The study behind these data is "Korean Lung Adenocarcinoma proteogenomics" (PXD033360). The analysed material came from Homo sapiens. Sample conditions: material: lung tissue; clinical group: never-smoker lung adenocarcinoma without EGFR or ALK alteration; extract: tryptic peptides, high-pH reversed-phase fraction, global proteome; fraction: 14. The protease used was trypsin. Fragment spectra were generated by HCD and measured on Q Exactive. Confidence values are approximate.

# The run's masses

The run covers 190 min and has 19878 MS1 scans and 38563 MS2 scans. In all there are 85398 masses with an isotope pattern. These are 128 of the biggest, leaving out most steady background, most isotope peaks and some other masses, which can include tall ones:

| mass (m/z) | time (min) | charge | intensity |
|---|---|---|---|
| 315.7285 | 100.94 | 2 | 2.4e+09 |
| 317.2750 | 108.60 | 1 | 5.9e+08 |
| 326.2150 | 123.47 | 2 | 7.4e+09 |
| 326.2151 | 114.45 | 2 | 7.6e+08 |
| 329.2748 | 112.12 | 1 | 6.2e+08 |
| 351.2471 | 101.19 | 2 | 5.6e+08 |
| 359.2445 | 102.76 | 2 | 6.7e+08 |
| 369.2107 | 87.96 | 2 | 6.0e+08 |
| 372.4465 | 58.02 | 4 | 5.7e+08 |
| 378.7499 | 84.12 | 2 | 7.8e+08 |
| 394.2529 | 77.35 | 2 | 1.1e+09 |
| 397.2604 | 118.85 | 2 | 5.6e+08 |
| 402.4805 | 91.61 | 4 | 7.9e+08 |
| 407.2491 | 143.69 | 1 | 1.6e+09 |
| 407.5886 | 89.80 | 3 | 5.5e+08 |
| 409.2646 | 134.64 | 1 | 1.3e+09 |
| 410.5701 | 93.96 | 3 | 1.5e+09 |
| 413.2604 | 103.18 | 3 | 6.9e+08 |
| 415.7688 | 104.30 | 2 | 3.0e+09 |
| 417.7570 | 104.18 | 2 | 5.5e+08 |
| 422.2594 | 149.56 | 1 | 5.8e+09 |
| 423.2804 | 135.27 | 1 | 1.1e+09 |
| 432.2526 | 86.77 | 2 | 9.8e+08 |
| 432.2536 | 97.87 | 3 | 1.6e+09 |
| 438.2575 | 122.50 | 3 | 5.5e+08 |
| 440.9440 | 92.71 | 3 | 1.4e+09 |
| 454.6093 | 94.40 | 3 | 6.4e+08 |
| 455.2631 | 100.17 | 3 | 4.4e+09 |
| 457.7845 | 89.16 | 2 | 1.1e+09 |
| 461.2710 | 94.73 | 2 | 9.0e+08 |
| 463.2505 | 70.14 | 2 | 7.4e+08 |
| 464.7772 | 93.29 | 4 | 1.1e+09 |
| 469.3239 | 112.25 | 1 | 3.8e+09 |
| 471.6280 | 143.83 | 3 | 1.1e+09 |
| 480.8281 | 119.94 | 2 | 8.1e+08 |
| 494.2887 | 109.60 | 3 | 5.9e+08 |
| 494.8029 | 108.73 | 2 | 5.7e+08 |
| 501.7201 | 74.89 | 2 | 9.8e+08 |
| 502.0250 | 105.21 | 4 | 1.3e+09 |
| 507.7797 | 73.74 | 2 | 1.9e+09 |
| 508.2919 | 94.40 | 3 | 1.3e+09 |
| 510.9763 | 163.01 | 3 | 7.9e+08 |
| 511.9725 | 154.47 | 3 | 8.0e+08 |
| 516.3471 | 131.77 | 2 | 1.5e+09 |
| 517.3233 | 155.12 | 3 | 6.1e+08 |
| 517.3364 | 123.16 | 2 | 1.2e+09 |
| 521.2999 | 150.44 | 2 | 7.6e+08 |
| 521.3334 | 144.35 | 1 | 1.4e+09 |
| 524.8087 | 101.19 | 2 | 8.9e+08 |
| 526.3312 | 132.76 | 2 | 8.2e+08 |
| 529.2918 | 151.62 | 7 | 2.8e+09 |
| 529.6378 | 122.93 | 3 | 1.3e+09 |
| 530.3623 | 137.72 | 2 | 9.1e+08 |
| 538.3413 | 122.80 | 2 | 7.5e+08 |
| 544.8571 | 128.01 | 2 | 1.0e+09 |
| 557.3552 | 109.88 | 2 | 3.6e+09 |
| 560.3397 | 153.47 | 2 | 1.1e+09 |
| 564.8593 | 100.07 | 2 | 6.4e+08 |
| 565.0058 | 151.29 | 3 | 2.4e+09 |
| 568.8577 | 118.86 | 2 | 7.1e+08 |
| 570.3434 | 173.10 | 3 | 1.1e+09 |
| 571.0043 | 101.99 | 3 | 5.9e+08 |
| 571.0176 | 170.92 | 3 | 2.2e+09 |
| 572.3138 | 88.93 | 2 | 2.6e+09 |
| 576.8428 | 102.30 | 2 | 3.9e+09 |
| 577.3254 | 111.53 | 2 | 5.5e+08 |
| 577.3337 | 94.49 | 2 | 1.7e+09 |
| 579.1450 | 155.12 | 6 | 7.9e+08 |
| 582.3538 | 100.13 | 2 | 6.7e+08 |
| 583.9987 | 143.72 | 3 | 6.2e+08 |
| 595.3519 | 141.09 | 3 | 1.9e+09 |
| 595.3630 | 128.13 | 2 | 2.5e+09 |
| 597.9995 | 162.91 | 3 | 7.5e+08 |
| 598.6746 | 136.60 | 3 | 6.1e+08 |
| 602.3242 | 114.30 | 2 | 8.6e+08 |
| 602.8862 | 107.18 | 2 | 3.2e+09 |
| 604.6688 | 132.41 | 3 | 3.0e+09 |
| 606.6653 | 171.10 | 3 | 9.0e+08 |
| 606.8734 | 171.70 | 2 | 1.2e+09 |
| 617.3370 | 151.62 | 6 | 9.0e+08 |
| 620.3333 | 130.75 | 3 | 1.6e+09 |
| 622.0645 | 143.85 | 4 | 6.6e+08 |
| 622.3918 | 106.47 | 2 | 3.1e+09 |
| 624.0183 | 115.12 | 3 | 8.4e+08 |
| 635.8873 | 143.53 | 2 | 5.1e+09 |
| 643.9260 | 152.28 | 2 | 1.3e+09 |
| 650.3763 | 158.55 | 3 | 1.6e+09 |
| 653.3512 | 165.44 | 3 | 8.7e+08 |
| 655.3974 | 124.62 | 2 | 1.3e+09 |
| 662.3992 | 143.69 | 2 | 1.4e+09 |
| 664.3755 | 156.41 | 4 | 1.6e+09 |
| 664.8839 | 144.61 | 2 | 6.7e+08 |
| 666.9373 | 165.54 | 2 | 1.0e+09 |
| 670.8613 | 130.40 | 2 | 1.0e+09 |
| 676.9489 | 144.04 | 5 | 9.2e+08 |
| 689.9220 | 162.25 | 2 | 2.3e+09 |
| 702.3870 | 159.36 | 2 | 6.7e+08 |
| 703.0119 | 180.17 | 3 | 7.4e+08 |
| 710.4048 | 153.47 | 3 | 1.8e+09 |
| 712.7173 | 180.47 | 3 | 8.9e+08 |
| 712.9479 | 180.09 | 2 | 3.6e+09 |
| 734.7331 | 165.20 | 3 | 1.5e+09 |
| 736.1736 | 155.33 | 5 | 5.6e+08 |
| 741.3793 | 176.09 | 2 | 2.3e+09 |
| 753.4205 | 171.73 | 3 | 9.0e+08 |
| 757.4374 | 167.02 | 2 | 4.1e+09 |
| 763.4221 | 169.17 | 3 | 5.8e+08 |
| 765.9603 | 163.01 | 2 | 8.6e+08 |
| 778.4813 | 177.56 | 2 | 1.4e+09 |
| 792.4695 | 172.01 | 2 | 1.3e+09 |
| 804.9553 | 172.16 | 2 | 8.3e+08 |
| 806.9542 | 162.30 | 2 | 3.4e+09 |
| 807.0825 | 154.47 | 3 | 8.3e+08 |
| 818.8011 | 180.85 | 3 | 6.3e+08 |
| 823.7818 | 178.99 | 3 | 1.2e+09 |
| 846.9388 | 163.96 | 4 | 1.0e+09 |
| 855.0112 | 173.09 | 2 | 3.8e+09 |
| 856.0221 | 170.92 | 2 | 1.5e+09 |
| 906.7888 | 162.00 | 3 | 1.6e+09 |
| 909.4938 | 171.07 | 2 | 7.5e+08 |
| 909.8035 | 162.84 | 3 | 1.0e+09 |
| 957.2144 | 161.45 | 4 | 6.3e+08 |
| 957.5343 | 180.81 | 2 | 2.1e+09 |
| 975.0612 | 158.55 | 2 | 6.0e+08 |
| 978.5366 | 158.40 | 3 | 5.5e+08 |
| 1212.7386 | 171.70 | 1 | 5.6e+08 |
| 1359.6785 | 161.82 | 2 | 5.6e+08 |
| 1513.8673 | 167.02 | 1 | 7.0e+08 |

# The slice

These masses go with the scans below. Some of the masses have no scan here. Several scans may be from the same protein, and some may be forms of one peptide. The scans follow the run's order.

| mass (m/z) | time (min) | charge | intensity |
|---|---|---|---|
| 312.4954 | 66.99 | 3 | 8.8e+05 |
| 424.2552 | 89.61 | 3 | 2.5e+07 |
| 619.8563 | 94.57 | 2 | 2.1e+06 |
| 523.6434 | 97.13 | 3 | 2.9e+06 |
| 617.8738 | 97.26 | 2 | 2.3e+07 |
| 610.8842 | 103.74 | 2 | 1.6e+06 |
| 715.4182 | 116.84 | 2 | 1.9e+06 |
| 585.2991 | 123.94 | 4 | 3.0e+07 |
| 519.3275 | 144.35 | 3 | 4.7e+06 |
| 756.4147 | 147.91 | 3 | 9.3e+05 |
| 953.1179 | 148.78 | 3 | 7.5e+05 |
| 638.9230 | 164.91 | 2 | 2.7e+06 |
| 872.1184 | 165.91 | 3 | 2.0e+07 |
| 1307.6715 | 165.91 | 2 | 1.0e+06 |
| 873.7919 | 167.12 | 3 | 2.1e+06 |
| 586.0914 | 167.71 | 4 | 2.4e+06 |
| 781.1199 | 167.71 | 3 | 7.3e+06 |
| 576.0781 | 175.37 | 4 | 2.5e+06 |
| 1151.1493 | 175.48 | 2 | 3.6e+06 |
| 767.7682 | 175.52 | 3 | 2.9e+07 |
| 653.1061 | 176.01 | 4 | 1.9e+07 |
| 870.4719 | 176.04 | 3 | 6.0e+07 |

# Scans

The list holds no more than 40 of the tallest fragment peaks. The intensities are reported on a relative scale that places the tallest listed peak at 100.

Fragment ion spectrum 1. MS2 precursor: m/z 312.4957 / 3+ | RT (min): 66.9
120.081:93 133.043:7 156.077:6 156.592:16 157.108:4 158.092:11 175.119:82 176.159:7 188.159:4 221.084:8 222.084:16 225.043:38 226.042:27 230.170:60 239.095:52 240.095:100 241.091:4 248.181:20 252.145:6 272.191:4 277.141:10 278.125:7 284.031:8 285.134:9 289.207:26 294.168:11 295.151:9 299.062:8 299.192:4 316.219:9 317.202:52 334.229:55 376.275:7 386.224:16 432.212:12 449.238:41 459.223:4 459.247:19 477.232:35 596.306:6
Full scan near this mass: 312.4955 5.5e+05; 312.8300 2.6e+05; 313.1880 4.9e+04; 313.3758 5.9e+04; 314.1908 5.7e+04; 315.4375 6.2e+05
Proposed sequence: no reliable match

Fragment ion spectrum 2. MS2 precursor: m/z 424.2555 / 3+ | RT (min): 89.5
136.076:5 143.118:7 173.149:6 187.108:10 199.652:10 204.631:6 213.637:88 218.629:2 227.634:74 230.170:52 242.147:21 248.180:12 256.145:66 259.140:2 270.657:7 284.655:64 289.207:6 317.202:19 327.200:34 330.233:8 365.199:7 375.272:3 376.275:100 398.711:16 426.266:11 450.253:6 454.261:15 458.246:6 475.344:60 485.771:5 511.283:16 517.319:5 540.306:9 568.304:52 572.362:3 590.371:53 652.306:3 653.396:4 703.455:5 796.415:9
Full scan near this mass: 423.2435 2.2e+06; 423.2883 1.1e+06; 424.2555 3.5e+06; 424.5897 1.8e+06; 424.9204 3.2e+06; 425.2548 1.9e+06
Proposed sequence: [TMT6plex]-SHGGIDVK[TMT6plex] (prob. 99%)
Interpreted peaks: 376.275 [y1]; 475.344 [y2]; 590.371 [y3]; 703.455 [y4]; 317.202 [b1]; 454.261 [b2]; 227.634 [b2^2+]; 511.283 [b3]; 256.145 [b3^2+]; 568.304 [b4]; 284.655 [b4^2+]; 796.415 [b6]; 398.711 [b6^2+]; 572.362 [y3-18]; 218.629 [b2-18^2+]; 289.207 [a1]; 426.266 [a2]; 540.306 [a4]; 230.170 [tag ion]

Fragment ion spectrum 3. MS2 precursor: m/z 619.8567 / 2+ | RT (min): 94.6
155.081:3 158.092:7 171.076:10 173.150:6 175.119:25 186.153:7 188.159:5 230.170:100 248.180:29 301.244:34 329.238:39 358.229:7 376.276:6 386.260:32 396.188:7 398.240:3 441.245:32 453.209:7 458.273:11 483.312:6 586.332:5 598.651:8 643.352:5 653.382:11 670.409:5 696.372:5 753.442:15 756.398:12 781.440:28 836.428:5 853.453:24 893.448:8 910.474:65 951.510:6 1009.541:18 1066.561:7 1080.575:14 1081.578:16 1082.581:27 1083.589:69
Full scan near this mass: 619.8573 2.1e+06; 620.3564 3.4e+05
Proposed sequence: [TMT6plex]-VGPP[Oxidation]GQP[Oxidation]GLR (prob. 75%)
Interpreted peaks: 175.119 [y1]; 458.273 [y4]; 586.332 [y5]; 643.352 [y6]; 756.398 [y7]; 853.453 [y8]; 910.474 [y9]; 329.238 [b1]; 386.260 [b2]; 483.312 [b3]; 653.382 [b5]; 781.440 [b6]; 951.510 [b8]; 158.092 [y1-17]; 441.245 [y4-17]; 836.428 [y8-17]; 893.448 [y9-17]; 301.244 [a1]; 753.442 [a6]; 155.081 [int. GP]; 171.076 [int. P[Oxidation]G]; 396.188 [int. PP[Oxidation]GQ]; 230.170 [tag ion]

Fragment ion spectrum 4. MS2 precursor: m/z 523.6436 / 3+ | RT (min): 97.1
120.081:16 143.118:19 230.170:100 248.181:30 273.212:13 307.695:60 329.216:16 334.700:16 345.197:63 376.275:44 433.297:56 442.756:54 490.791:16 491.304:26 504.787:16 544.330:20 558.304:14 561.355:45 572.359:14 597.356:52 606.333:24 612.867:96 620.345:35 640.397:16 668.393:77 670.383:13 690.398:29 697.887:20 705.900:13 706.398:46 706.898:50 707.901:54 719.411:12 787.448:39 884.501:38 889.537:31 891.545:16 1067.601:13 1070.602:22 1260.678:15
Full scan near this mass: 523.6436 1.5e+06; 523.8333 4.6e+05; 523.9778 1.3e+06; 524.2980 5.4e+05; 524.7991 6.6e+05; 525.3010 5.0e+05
Proposed sequence: [TMT6plex]-DLRAPPEQGK[TMT6plex] (prob. 99%)
Interpreted peaks: 376.275 [y1]; 433.297 [y2]; 561.355 [y3]; 690.398 [y4]; 787.448 [y5]; 884.501 [y6]; 442.756 [y6^2+]; 612.867 [y9^2+]; 345.197 [b1]; 307.695 [b3^2+]; 504.787 [b7^2+]; 544.330 [y3-17]; 597.356 [b3-17]; 668.393 [b4-17]; 334.700 [b4-17^2+]; 230.170 [tag ion]

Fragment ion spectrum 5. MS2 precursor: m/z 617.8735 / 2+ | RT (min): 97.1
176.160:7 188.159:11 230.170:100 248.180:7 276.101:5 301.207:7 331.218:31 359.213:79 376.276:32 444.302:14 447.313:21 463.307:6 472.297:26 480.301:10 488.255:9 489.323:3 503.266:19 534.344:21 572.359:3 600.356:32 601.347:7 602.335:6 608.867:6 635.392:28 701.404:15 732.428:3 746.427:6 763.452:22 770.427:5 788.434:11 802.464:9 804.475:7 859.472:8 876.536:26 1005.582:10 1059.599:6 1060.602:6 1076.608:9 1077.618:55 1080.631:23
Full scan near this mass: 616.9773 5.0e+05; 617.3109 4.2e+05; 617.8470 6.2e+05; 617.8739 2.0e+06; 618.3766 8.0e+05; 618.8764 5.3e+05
Proposed sequence: [TMT6plex]-EIQTSAK[TMT6plex] (prob. 99%)
Interpreted peaks: 376.276 [y1]; 447.313 [y2]; 534.344 [y3]; 635.392 [y4]; 763.452 [y5]; 876.536 [y6]; 359.213 [b1]; 472.297 [b2]; 600.356 [b3]; 701.404 [b4]; 788.434 [b5]; 859.472 [b6]; 746.427 [y5-17]; 770.427 [b5-18]; 331.218 [a1]; 444.302 [a2]; 572.359 [a3]; 608.867 [precursor-18^2+]; 230.170 [tag ion]

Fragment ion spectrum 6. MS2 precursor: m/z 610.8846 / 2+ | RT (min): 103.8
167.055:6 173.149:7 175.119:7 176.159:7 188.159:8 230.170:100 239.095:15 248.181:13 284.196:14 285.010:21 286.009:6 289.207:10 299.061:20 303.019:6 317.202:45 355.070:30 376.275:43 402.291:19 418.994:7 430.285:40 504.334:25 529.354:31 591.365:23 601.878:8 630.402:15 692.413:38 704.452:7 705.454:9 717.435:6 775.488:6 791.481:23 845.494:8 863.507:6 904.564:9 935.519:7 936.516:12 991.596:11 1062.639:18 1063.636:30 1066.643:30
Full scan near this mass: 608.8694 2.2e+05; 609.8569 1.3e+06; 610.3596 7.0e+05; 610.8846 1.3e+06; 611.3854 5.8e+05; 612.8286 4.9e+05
Proposed sequence: [TMT6plex]-SIVTSQK[TMT6plex] (prob. 99%)
Interpreted peaks: 376.275 [y1]; 504.334 [y2]; 591.365 [y3]; 692.413 [y4]; 791.481 [y5]; 904.564 [y6]; 317.202 [b1]; 430.285 [b2]; 529.354 [b3]; 630.402 [b4]; 717.435 [b5]; 845.494 [b6]; 289.207 [a1]; 402.291 [a2]; 601.878 [precursor-18^2+]; 230.170 [tag ion]

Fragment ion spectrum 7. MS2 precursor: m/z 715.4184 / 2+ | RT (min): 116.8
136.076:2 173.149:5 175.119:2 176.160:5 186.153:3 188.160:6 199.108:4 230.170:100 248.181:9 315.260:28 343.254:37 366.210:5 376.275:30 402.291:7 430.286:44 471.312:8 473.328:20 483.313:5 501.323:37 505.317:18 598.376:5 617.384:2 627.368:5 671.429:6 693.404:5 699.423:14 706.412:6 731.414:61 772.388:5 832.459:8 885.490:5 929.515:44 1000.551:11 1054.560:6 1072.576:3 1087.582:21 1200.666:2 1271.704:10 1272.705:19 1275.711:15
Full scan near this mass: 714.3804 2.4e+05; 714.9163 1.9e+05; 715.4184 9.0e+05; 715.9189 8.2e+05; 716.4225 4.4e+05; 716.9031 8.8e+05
Proposed sequence: [TMT6plex]-ISAPTPEEK[TMT6plex] (prob. 99%)
Interpreted peaks: 376.275 [y1]; 505.317 [y2]; 731.414 [y4]; 366.210 [y4^2+]; 832.459 [y5]; 929.515 [y6]; 1000.551 [y7]; 1087.582 [y8]; 343.254 [b1]; 430.286 [b2]; 501.323 [b3]; 598.376 [b4]; 699.423 [b5]; 1054.560 [b8]; 483.313 [b3-18]; 315.260 [a1]; 402.291 [a2]; 473.328 [a3]; 671.429 [a5]; 706.412 [precursor-18^2+]; 199.108 [int. PT]; 230.170 [tag ion]

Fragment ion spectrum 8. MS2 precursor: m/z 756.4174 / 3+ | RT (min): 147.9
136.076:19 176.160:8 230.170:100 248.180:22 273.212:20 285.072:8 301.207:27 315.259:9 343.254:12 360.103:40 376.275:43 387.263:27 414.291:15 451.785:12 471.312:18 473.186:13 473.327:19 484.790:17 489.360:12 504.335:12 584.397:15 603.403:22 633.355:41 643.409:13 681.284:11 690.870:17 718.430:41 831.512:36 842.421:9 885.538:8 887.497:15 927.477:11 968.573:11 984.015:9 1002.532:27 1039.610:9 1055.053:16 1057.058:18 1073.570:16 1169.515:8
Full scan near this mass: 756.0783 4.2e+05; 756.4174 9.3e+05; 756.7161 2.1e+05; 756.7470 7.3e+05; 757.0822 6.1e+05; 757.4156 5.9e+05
Proposed sequence: [TMT6plex]-ALGLSTDDAYEELRQK[TMT6plex] (prob. 99%)
Interpreted peaks: 376.275 [y1]; 504.335 [y2]; 387.263 [y4^2+]; 451.785 [y5^2+]; 633.355 [y8^2+]; 690.870 [y9^2+]; 842.421 [y12^2+]; 927.477 [y14^2+]; 984.015 [y15^2+]; 301.207 [b1]; 414.291 [b2]; 471.312 [b3]; 584.397 [b4]; 887.497 [b7]; 1002.532 [b8]; 1073.570 [b9]; 643.409 [y3-17]; 885.538 [y5-17]; 273.212 [a1]; 136.076 [imm(Y)]; 230.170 [tag ion]

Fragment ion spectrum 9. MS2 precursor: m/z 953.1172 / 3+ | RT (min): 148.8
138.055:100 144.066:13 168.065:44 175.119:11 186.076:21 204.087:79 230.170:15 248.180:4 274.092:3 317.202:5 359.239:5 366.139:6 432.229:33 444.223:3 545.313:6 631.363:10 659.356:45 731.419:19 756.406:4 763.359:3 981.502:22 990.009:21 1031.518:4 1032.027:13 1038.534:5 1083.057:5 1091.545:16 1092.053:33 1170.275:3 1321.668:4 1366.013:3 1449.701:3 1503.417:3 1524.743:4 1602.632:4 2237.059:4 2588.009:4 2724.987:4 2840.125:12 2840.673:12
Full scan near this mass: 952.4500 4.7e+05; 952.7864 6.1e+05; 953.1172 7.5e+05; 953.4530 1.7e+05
Proposed sequence: [TMT6plex]-SDLNPANGSYPFQALR with an N-glycan of about 876 Da, composition not settled, taking the precursor as the M+2 isotope peak (prob. 90%)
Interpreted peaks: 175.119 [y1]; 359.239 [y3]; 731.419 [y6]; 1038.534 [y9]; 317.202 [b1]; 432.229 [b2]; 545.313 [b3]; 659.356 [b4]; 756.406 [b5]; 631.363 [a4]; 138.055 [ox HexNAc fragment]; 144.066 [ox HexNAc fragment]; 168.065 [ox HexNAc-2H2O]; 186.076 [ox HexNAc-H2O]; 204.087 [ox HexNAc]; 366.139 [ox HexHexNAc]; 990.009 [Y0^2+]; 1091.545 [Y1^2+]; 444.223 [int. PFQA]; 230.170 [tag ion]; 1092.053 [Y1^2+ M+1]

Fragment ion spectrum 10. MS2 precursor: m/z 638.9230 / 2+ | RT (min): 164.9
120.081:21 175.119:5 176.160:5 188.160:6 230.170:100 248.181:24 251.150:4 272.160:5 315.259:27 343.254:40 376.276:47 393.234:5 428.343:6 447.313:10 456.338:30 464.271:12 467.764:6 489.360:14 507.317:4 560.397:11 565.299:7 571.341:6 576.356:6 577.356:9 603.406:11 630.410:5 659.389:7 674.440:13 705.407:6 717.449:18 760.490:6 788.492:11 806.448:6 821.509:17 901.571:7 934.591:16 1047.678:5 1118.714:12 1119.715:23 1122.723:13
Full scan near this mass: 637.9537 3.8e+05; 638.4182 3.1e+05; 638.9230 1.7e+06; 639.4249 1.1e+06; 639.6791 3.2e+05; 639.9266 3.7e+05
Proposed sequence: [TMT6plex]-LLFNALK[TMT6plex] (prob. 99%)
Interpreted peaks: 376.276 [y1]; 489.360 [y2]; 560.397 [y3]; 674.440 [y4]; 821.509 [y5]; 934.591 [y6]; 343.254 [b1]; 456.338 [b2]; 603.406 [b3]; 717.449 [b4]; 788.492 [b5]; 901.571 [b6]; 315.259 [a1]; 428.343 [a2]; 760.490 [a5]; 630.410 [precursor-17^2+]; 120.081 [imm(F)]; 230.170 [tag ion]

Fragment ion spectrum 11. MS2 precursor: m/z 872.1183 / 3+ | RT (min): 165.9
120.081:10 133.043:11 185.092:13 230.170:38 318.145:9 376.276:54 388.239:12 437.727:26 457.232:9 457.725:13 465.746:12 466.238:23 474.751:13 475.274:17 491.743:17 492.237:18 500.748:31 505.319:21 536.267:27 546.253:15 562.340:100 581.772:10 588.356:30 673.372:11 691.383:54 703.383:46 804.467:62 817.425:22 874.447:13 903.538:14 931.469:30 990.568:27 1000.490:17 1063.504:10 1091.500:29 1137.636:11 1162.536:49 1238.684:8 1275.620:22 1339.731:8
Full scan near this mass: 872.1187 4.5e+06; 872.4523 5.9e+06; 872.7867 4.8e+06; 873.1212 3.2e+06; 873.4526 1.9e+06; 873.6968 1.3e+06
Proposed sequence: [TMT6plex]-SASLDNGGC[Carbamidomethyl]ALTTFSVLEGEK[TMT6plex] (prob. 99%)
Interpreted peaks: 376.276 [y1]; 505.319 [y2]; 562.340 [y3]; 691.383 [y4]; 804.467 [y5]; 903.538 [y6]; 990.568 [y7]; 1137.636 [y8]; 1238.684 [y9]; 1339.731 [y10]; 388.239 [b2]; 475.274 [b3]; 588.356 [b4]; 703.383 [b5]; 817.425 [b6]; 874.447 [b7]; 931.469 [b8]; 1091.500 [b9]; 1162.536 [b10]; 1275.620 [b11]; 673.372 [y4-18]; 1063.504 [a9]; 120.081 [imm(F)]; 133.043 [imm(C(cam))]; 230.170 [tag ion]

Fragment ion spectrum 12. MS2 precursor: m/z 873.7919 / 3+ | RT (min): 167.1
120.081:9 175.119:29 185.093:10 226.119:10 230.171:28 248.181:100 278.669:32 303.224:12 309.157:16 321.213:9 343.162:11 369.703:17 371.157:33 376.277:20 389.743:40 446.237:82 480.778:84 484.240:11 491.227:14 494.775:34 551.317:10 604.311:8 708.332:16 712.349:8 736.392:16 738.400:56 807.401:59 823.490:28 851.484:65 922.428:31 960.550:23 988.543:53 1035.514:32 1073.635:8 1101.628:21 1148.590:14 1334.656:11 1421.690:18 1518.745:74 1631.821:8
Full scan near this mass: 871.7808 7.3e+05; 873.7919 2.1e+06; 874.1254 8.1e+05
Proposed sequence: [TMT6plex]-Q[Ammonia-loss]APQTIHLPSGEILDVFDAAER (prob. 40%); alternatively [TMT6plex]-QAPQ[Ammonia-loss]TIHLPSGEILDVFDAAER (prob. 35%)
Too few site-determining ions to place the modification firmly.
Interpreted peaks for the leading candidate: 175.119 [y1]; 446.237 [y4]; 708.332 [y6]; 807.401 [y7]; 922.428 [y8]; 1035.514 [y9]; 1148.590 [y10]; 1334.656 [y12]; 1421.690 [y13]; 1518.745 [y14]; 1631.821 [y15]; 738.400 [b5]; 851.484 [b6]; 988.543 [b7]; 494.775 [b7^2+]; 1101.628 [b8]; 551.317 [b8^2+]; 736.392 [b12^2+]; 823.490 [a6]; 960.550 [a7]; 1073.635 [a8]; 185.093 [int. PS]; 226.119 [int. PQ]; 371.157 [int. PSGE]; 484.240 [int. PSGEI]; 120.081 [imm(F)]; 230.171 [tag ion]

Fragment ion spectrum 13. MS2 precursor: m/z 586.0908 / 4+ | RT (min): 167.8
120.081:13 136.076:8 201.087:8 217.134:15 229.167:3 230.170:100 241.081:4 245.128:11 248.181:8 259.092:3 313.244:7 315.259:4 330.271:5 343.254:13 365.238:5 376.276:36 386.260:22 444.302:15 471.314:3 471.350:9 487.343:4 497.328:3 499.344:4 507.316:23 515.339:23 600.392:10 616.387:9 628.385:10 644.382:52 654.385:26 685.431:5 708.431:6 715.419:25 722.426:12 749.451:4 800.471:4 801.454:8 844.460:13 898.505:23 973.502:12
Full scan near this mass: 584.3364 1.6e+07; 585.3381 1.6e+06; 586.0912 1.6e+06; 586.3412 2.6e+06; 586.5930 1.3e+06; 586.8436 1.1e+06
Proposed sequence: [TMT6plex]-LTAEAEELK[TMT6plex]PFFMK[TMT6plex] (prob. 99%)
Interpreted peaks: 376.276 [y1]; 507.316 [y2]; 654.385 [y3]; 801.454 [y4]; 898.505 [y5]; 628.385 [y6^2+]; 749.451 [y8^2+]; 343.254 [b1]; 444.302 [b2]; 515.339 [b3]; 644.382 [b4]; 715.419 [b5]; 844.460 [b6]; 973.502 [b7]; 722.426 [b9^2+]; 497.328 [b3-18]; 315.259 [a1]; 487.343 [a3]; 616.387 [a4]; 201.087 [int. AE]; 217.134 [int. PF-28]; 241.081 [int. EE-18]; 245.128 [int. PF]; 259.092 [int. EE]; 471.350 [int. LK[TMT6plex]]; 600.392 [int. ELK[TMT6plex]]; 120.081 [imm(F)]; 230.170 [tag ion]

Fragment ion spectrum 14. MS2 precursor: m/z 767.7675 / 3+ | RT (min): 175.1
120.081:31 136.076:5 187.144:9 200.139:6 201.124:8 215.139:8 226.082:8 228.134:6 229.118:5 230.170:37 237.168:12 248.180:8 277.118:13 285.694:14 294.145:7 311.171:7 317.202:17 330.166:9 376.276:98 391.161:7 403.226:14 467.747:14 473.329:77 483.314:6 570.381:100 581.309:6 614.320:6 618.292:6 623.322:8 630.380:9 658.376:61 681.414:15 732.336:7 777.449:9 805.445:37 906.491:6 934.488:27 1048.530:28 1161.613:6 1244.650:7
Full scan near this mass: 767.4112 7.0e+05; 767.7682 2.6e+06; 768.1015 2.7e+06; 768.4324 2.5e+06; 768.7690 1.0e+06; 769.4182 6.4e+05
Proposed sequence: [TMT6plex]-SPPFFENLTLDLQPPK[TMT6plex] (prob. 99%)
Interpreted peaks: 376.276 [y1]; 473.329 [y2]; 237.168 [y2^2+]; 570.381 [y3]; 285.694 [y3^2+]; 317.202 [b1]; 658.376 [b4]; 805.445 [b5]; 934.488 [b6]; 1048.530 [b7]; 1161.613 [b8]; 681.414 [y4-17]; 1244.650 [b9-18]; 483.314 [a3]; 630.380 [a4]; 777.449 [a5]; 906.491 [a6]; 187.144 [int. LT-28]; 200.139 [int. NL-28]; 201.124 [int. LD-28]; 215.139 [int. LT]; 228.134 [int. NL]; 229.118 [int. LD]; 277.118 [int. FE]; 330.166 [int. TLD]; 391.161 [int. FEN]; 618.292 [int. PPFFE]; 732.336 [int. PPFFEN]; 120.081 [imm(F)]; 230.170 [tag ion]

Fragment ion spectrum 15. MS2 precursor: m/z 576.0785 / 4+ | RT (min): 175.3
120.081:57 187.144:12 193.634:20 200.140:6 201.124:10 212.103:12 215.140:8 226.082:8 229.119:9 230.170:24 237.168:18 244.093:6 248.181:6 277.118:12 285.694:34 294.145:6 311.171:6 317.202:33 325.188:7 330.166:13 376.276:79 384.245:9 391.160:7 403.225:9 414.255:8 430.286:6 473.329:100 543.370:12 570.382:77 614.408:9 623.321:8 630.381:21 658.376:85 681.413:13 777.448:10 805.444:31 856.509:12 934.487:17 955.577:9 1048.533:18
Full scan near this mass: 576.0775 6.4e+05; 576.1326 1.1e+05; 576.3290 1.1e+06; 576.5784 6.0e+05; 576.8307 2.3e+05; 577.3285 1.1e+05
Same neutral mass as scan 14, at another charge and at about the same time. Shared peaks include scan 14's b5, b6, b7, y1, y2, y2^2+, y3 and y3^2+.
Proposed sequence: [TMT6plex]-SPPFFENLTLDLQPPK[TMT6plex] (prob. 99%)
Interpreted peaks: 376.276 [y1]; 473.329 [y2]; 237.168 [y2^2+]; 570.382 [y3]; 285.694 [y3^2+]; 317.202 [b1]; 414.255 [b2]; 658.376 [b4]; 805.444 [b5]; 934.487 [b6]; 1048.533 [b7]; 681.413 [y4-17]; 630.381 [a4]; 777.448 [a5]; 187.144 [int. LT-28]; 201.124 [int. LD-28]; 215.140 [int. LT]; 226.082 [int. EN-18]; 229.119 [int. LD]; 244.093 [int. EN]; 277.118 [int. FE]; 330.166 [int. TLD]; 391.160 [int. FEN]; 120.081 [imm(F)]; 230.170 [tag ion]

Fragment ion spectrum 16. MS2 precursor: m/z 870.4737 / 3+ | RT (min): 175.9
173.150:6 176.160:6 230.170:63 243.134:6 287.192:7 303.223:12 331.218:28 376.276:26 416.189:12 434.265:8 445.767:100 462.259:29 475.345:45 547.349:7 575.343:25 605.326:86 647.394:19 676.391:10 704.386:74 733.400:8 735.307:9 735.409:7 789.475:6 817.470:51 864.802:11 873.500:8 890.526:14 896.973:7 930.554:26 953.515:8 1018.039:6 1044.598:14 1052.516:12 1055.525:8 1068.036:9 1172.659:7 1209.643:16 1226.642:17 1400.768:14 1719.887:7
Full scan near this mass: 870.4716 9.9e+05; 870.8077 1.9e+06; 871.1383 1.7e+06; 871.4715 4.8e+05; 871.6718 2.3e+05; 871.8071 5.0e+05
Proposed sequence: [TMT6plex]-TMLELLNQLDGFDSRGDVK[TMT6plex] (prob. 99%)
Interpreted peaks: 376.276 [y1]; 475.345 [y2]; 647.394 [y4]; 890.526 [y6]; 445.767 [y6^2+]; 1209.643 [y9]; 605.326 [y9^2+]; 896.973 [y14^2+]; 953.515 [y15^2+]; 1018.039 [y16^2+]; 331.218 [b1]; 462.259 [b2]; 575.343 [b3]; 704.386 [b4]; 817.470 [b5]; 930.554 [b6]; 1044.598 [b7]; 1172.659 [b8]; 1400.768 [b10]; 1719.887 [b13]; 1068.036 [b17^2+]; 873.500 [y6-17]; 303.223 [a1]; 434.265 [a2]; 547.349 [a3]; 676.391 [a4]; 789.475 [a5]; 864.802 [precursor-17^3+]; 243.134 [int. LE]; 416.189 [int. DSRG]; 230.170 [tag ion]

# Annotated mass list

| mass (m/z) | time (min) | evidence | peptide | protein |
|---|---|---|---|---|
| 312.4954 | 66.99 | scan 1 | unassigned | - |
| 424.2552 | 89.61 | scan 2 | [TMT6plex]-SHGGIDVK[TMT6plex] | PLBD2 |
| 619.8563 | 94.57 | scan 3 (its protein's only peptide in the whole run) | [TMT6plex]-VGPP[Oxidation]GQP[Oxidation]GLR (uncertain) | COL8A2, if the peptide is right (rests on one peptide) |
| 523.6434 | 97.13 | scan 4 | [TMT6plex]-DLRAPPEQGK[TMT6plex] | SOAT1 |
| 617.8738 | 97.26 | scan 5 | [TMT6plex]-EIQTSAK[TMT6plex] | CKAP4 |
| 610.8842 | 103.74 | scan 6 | [TMT6plex]-SIVTSQK[TMT6plex] | TASOR |
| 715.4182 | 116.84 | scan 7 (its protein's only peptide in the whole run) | [TMT6plex]-ISAPTPEEK[TMT6plex] | CYTH1 (rests on one peptide) |
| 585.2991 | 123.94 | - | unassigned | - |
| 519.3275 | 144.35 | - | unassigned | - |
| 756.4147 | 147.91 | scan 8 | [TMT6plex]-ALGLSTDDAYEELRQK[TMT6plex] | TASOR |
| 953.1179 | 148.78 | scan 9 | [TMT6plex]-SDLNPANGSYPFQALR plus an N-glycan near 876 Da; its composition is open, taking the precursor as the M+2 isotope peak | PLBD2 |
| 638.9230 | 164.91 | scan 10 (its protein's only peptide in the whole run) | [TMT6plex]-LLFNALK[TMT6plex] | UGGT2 (rests on one peptide) |
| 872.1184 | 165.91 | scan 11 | [TMT6plex]-SASLDNGGC[Carbamidomethyl]ALTTFSVLEGEK[TMT6plex] | SOAT1 |
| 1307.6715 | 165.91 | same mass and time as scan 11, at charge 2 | [TMT6plex]-SASLDNGGC[Carbamidomethyl]ALTTFSVLEGEK[TMT6plex] | SOAT1 |
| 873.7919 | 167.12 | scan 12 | [TMT6plex]-Q[Ammonia-loss]APQTIHLPSGEILDVFDAAER (only a guess) | ACO1, if the peptide is right |
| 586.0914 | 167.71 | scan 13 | [TMT6plex]-LTAEAEELK[TMT6plex]PFFMK[TMT6plex] | SOAT1 |
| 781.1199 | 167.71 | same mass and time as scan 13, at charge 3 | [TMT6plex]-LTAEAEELK[TMT6plex]PFFMK[TMT6plex] | SOAT1 |
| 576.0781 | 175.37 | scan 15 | [TMT6plex]-SPPFFENLTLDLQPPK[TMT6plex] | ACO1 |
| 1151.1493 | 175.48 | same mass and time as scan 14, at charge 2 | [TMT6plex]-SPPFFENLTLDLQPPK[TMT6plex] | ACO1 |
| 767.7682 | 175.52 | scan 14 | [TMT6plex]-SPPFFENLTLDLQPPK[TMT6plex] | ACO1 |
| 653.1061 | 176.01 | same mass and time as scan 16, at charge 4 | [TMT6plex]-TMLELLNQLDGFDSRGDVK[TMT6plex] | PSMC1 |
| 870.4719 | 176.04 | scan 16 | [TMT6plex]-TMLELLNQLDGFDSRGDVK[TMT6plex] | PSMC1 |

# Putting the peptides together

- Scans 2 and 9: 2 peptides of Putative phospholipase B-like 2 (PLBD2, Q8NHP8). These scans cover residues 509-524 and 527-534 of its 589 residues.
- Scans 4, 11 and 13: 3 peptides of Sterol O-acyltransferase 1 (SOAT1, P35610). These scans cover residues 54-67, 84-104 and 111-120 of its 550 residues.
- Scans 6 and 8: 2 peptides of Protein TASOR (TASOR, Q9UK61). These scans cover residues 501-507 and 796-811 of its 1670 residues.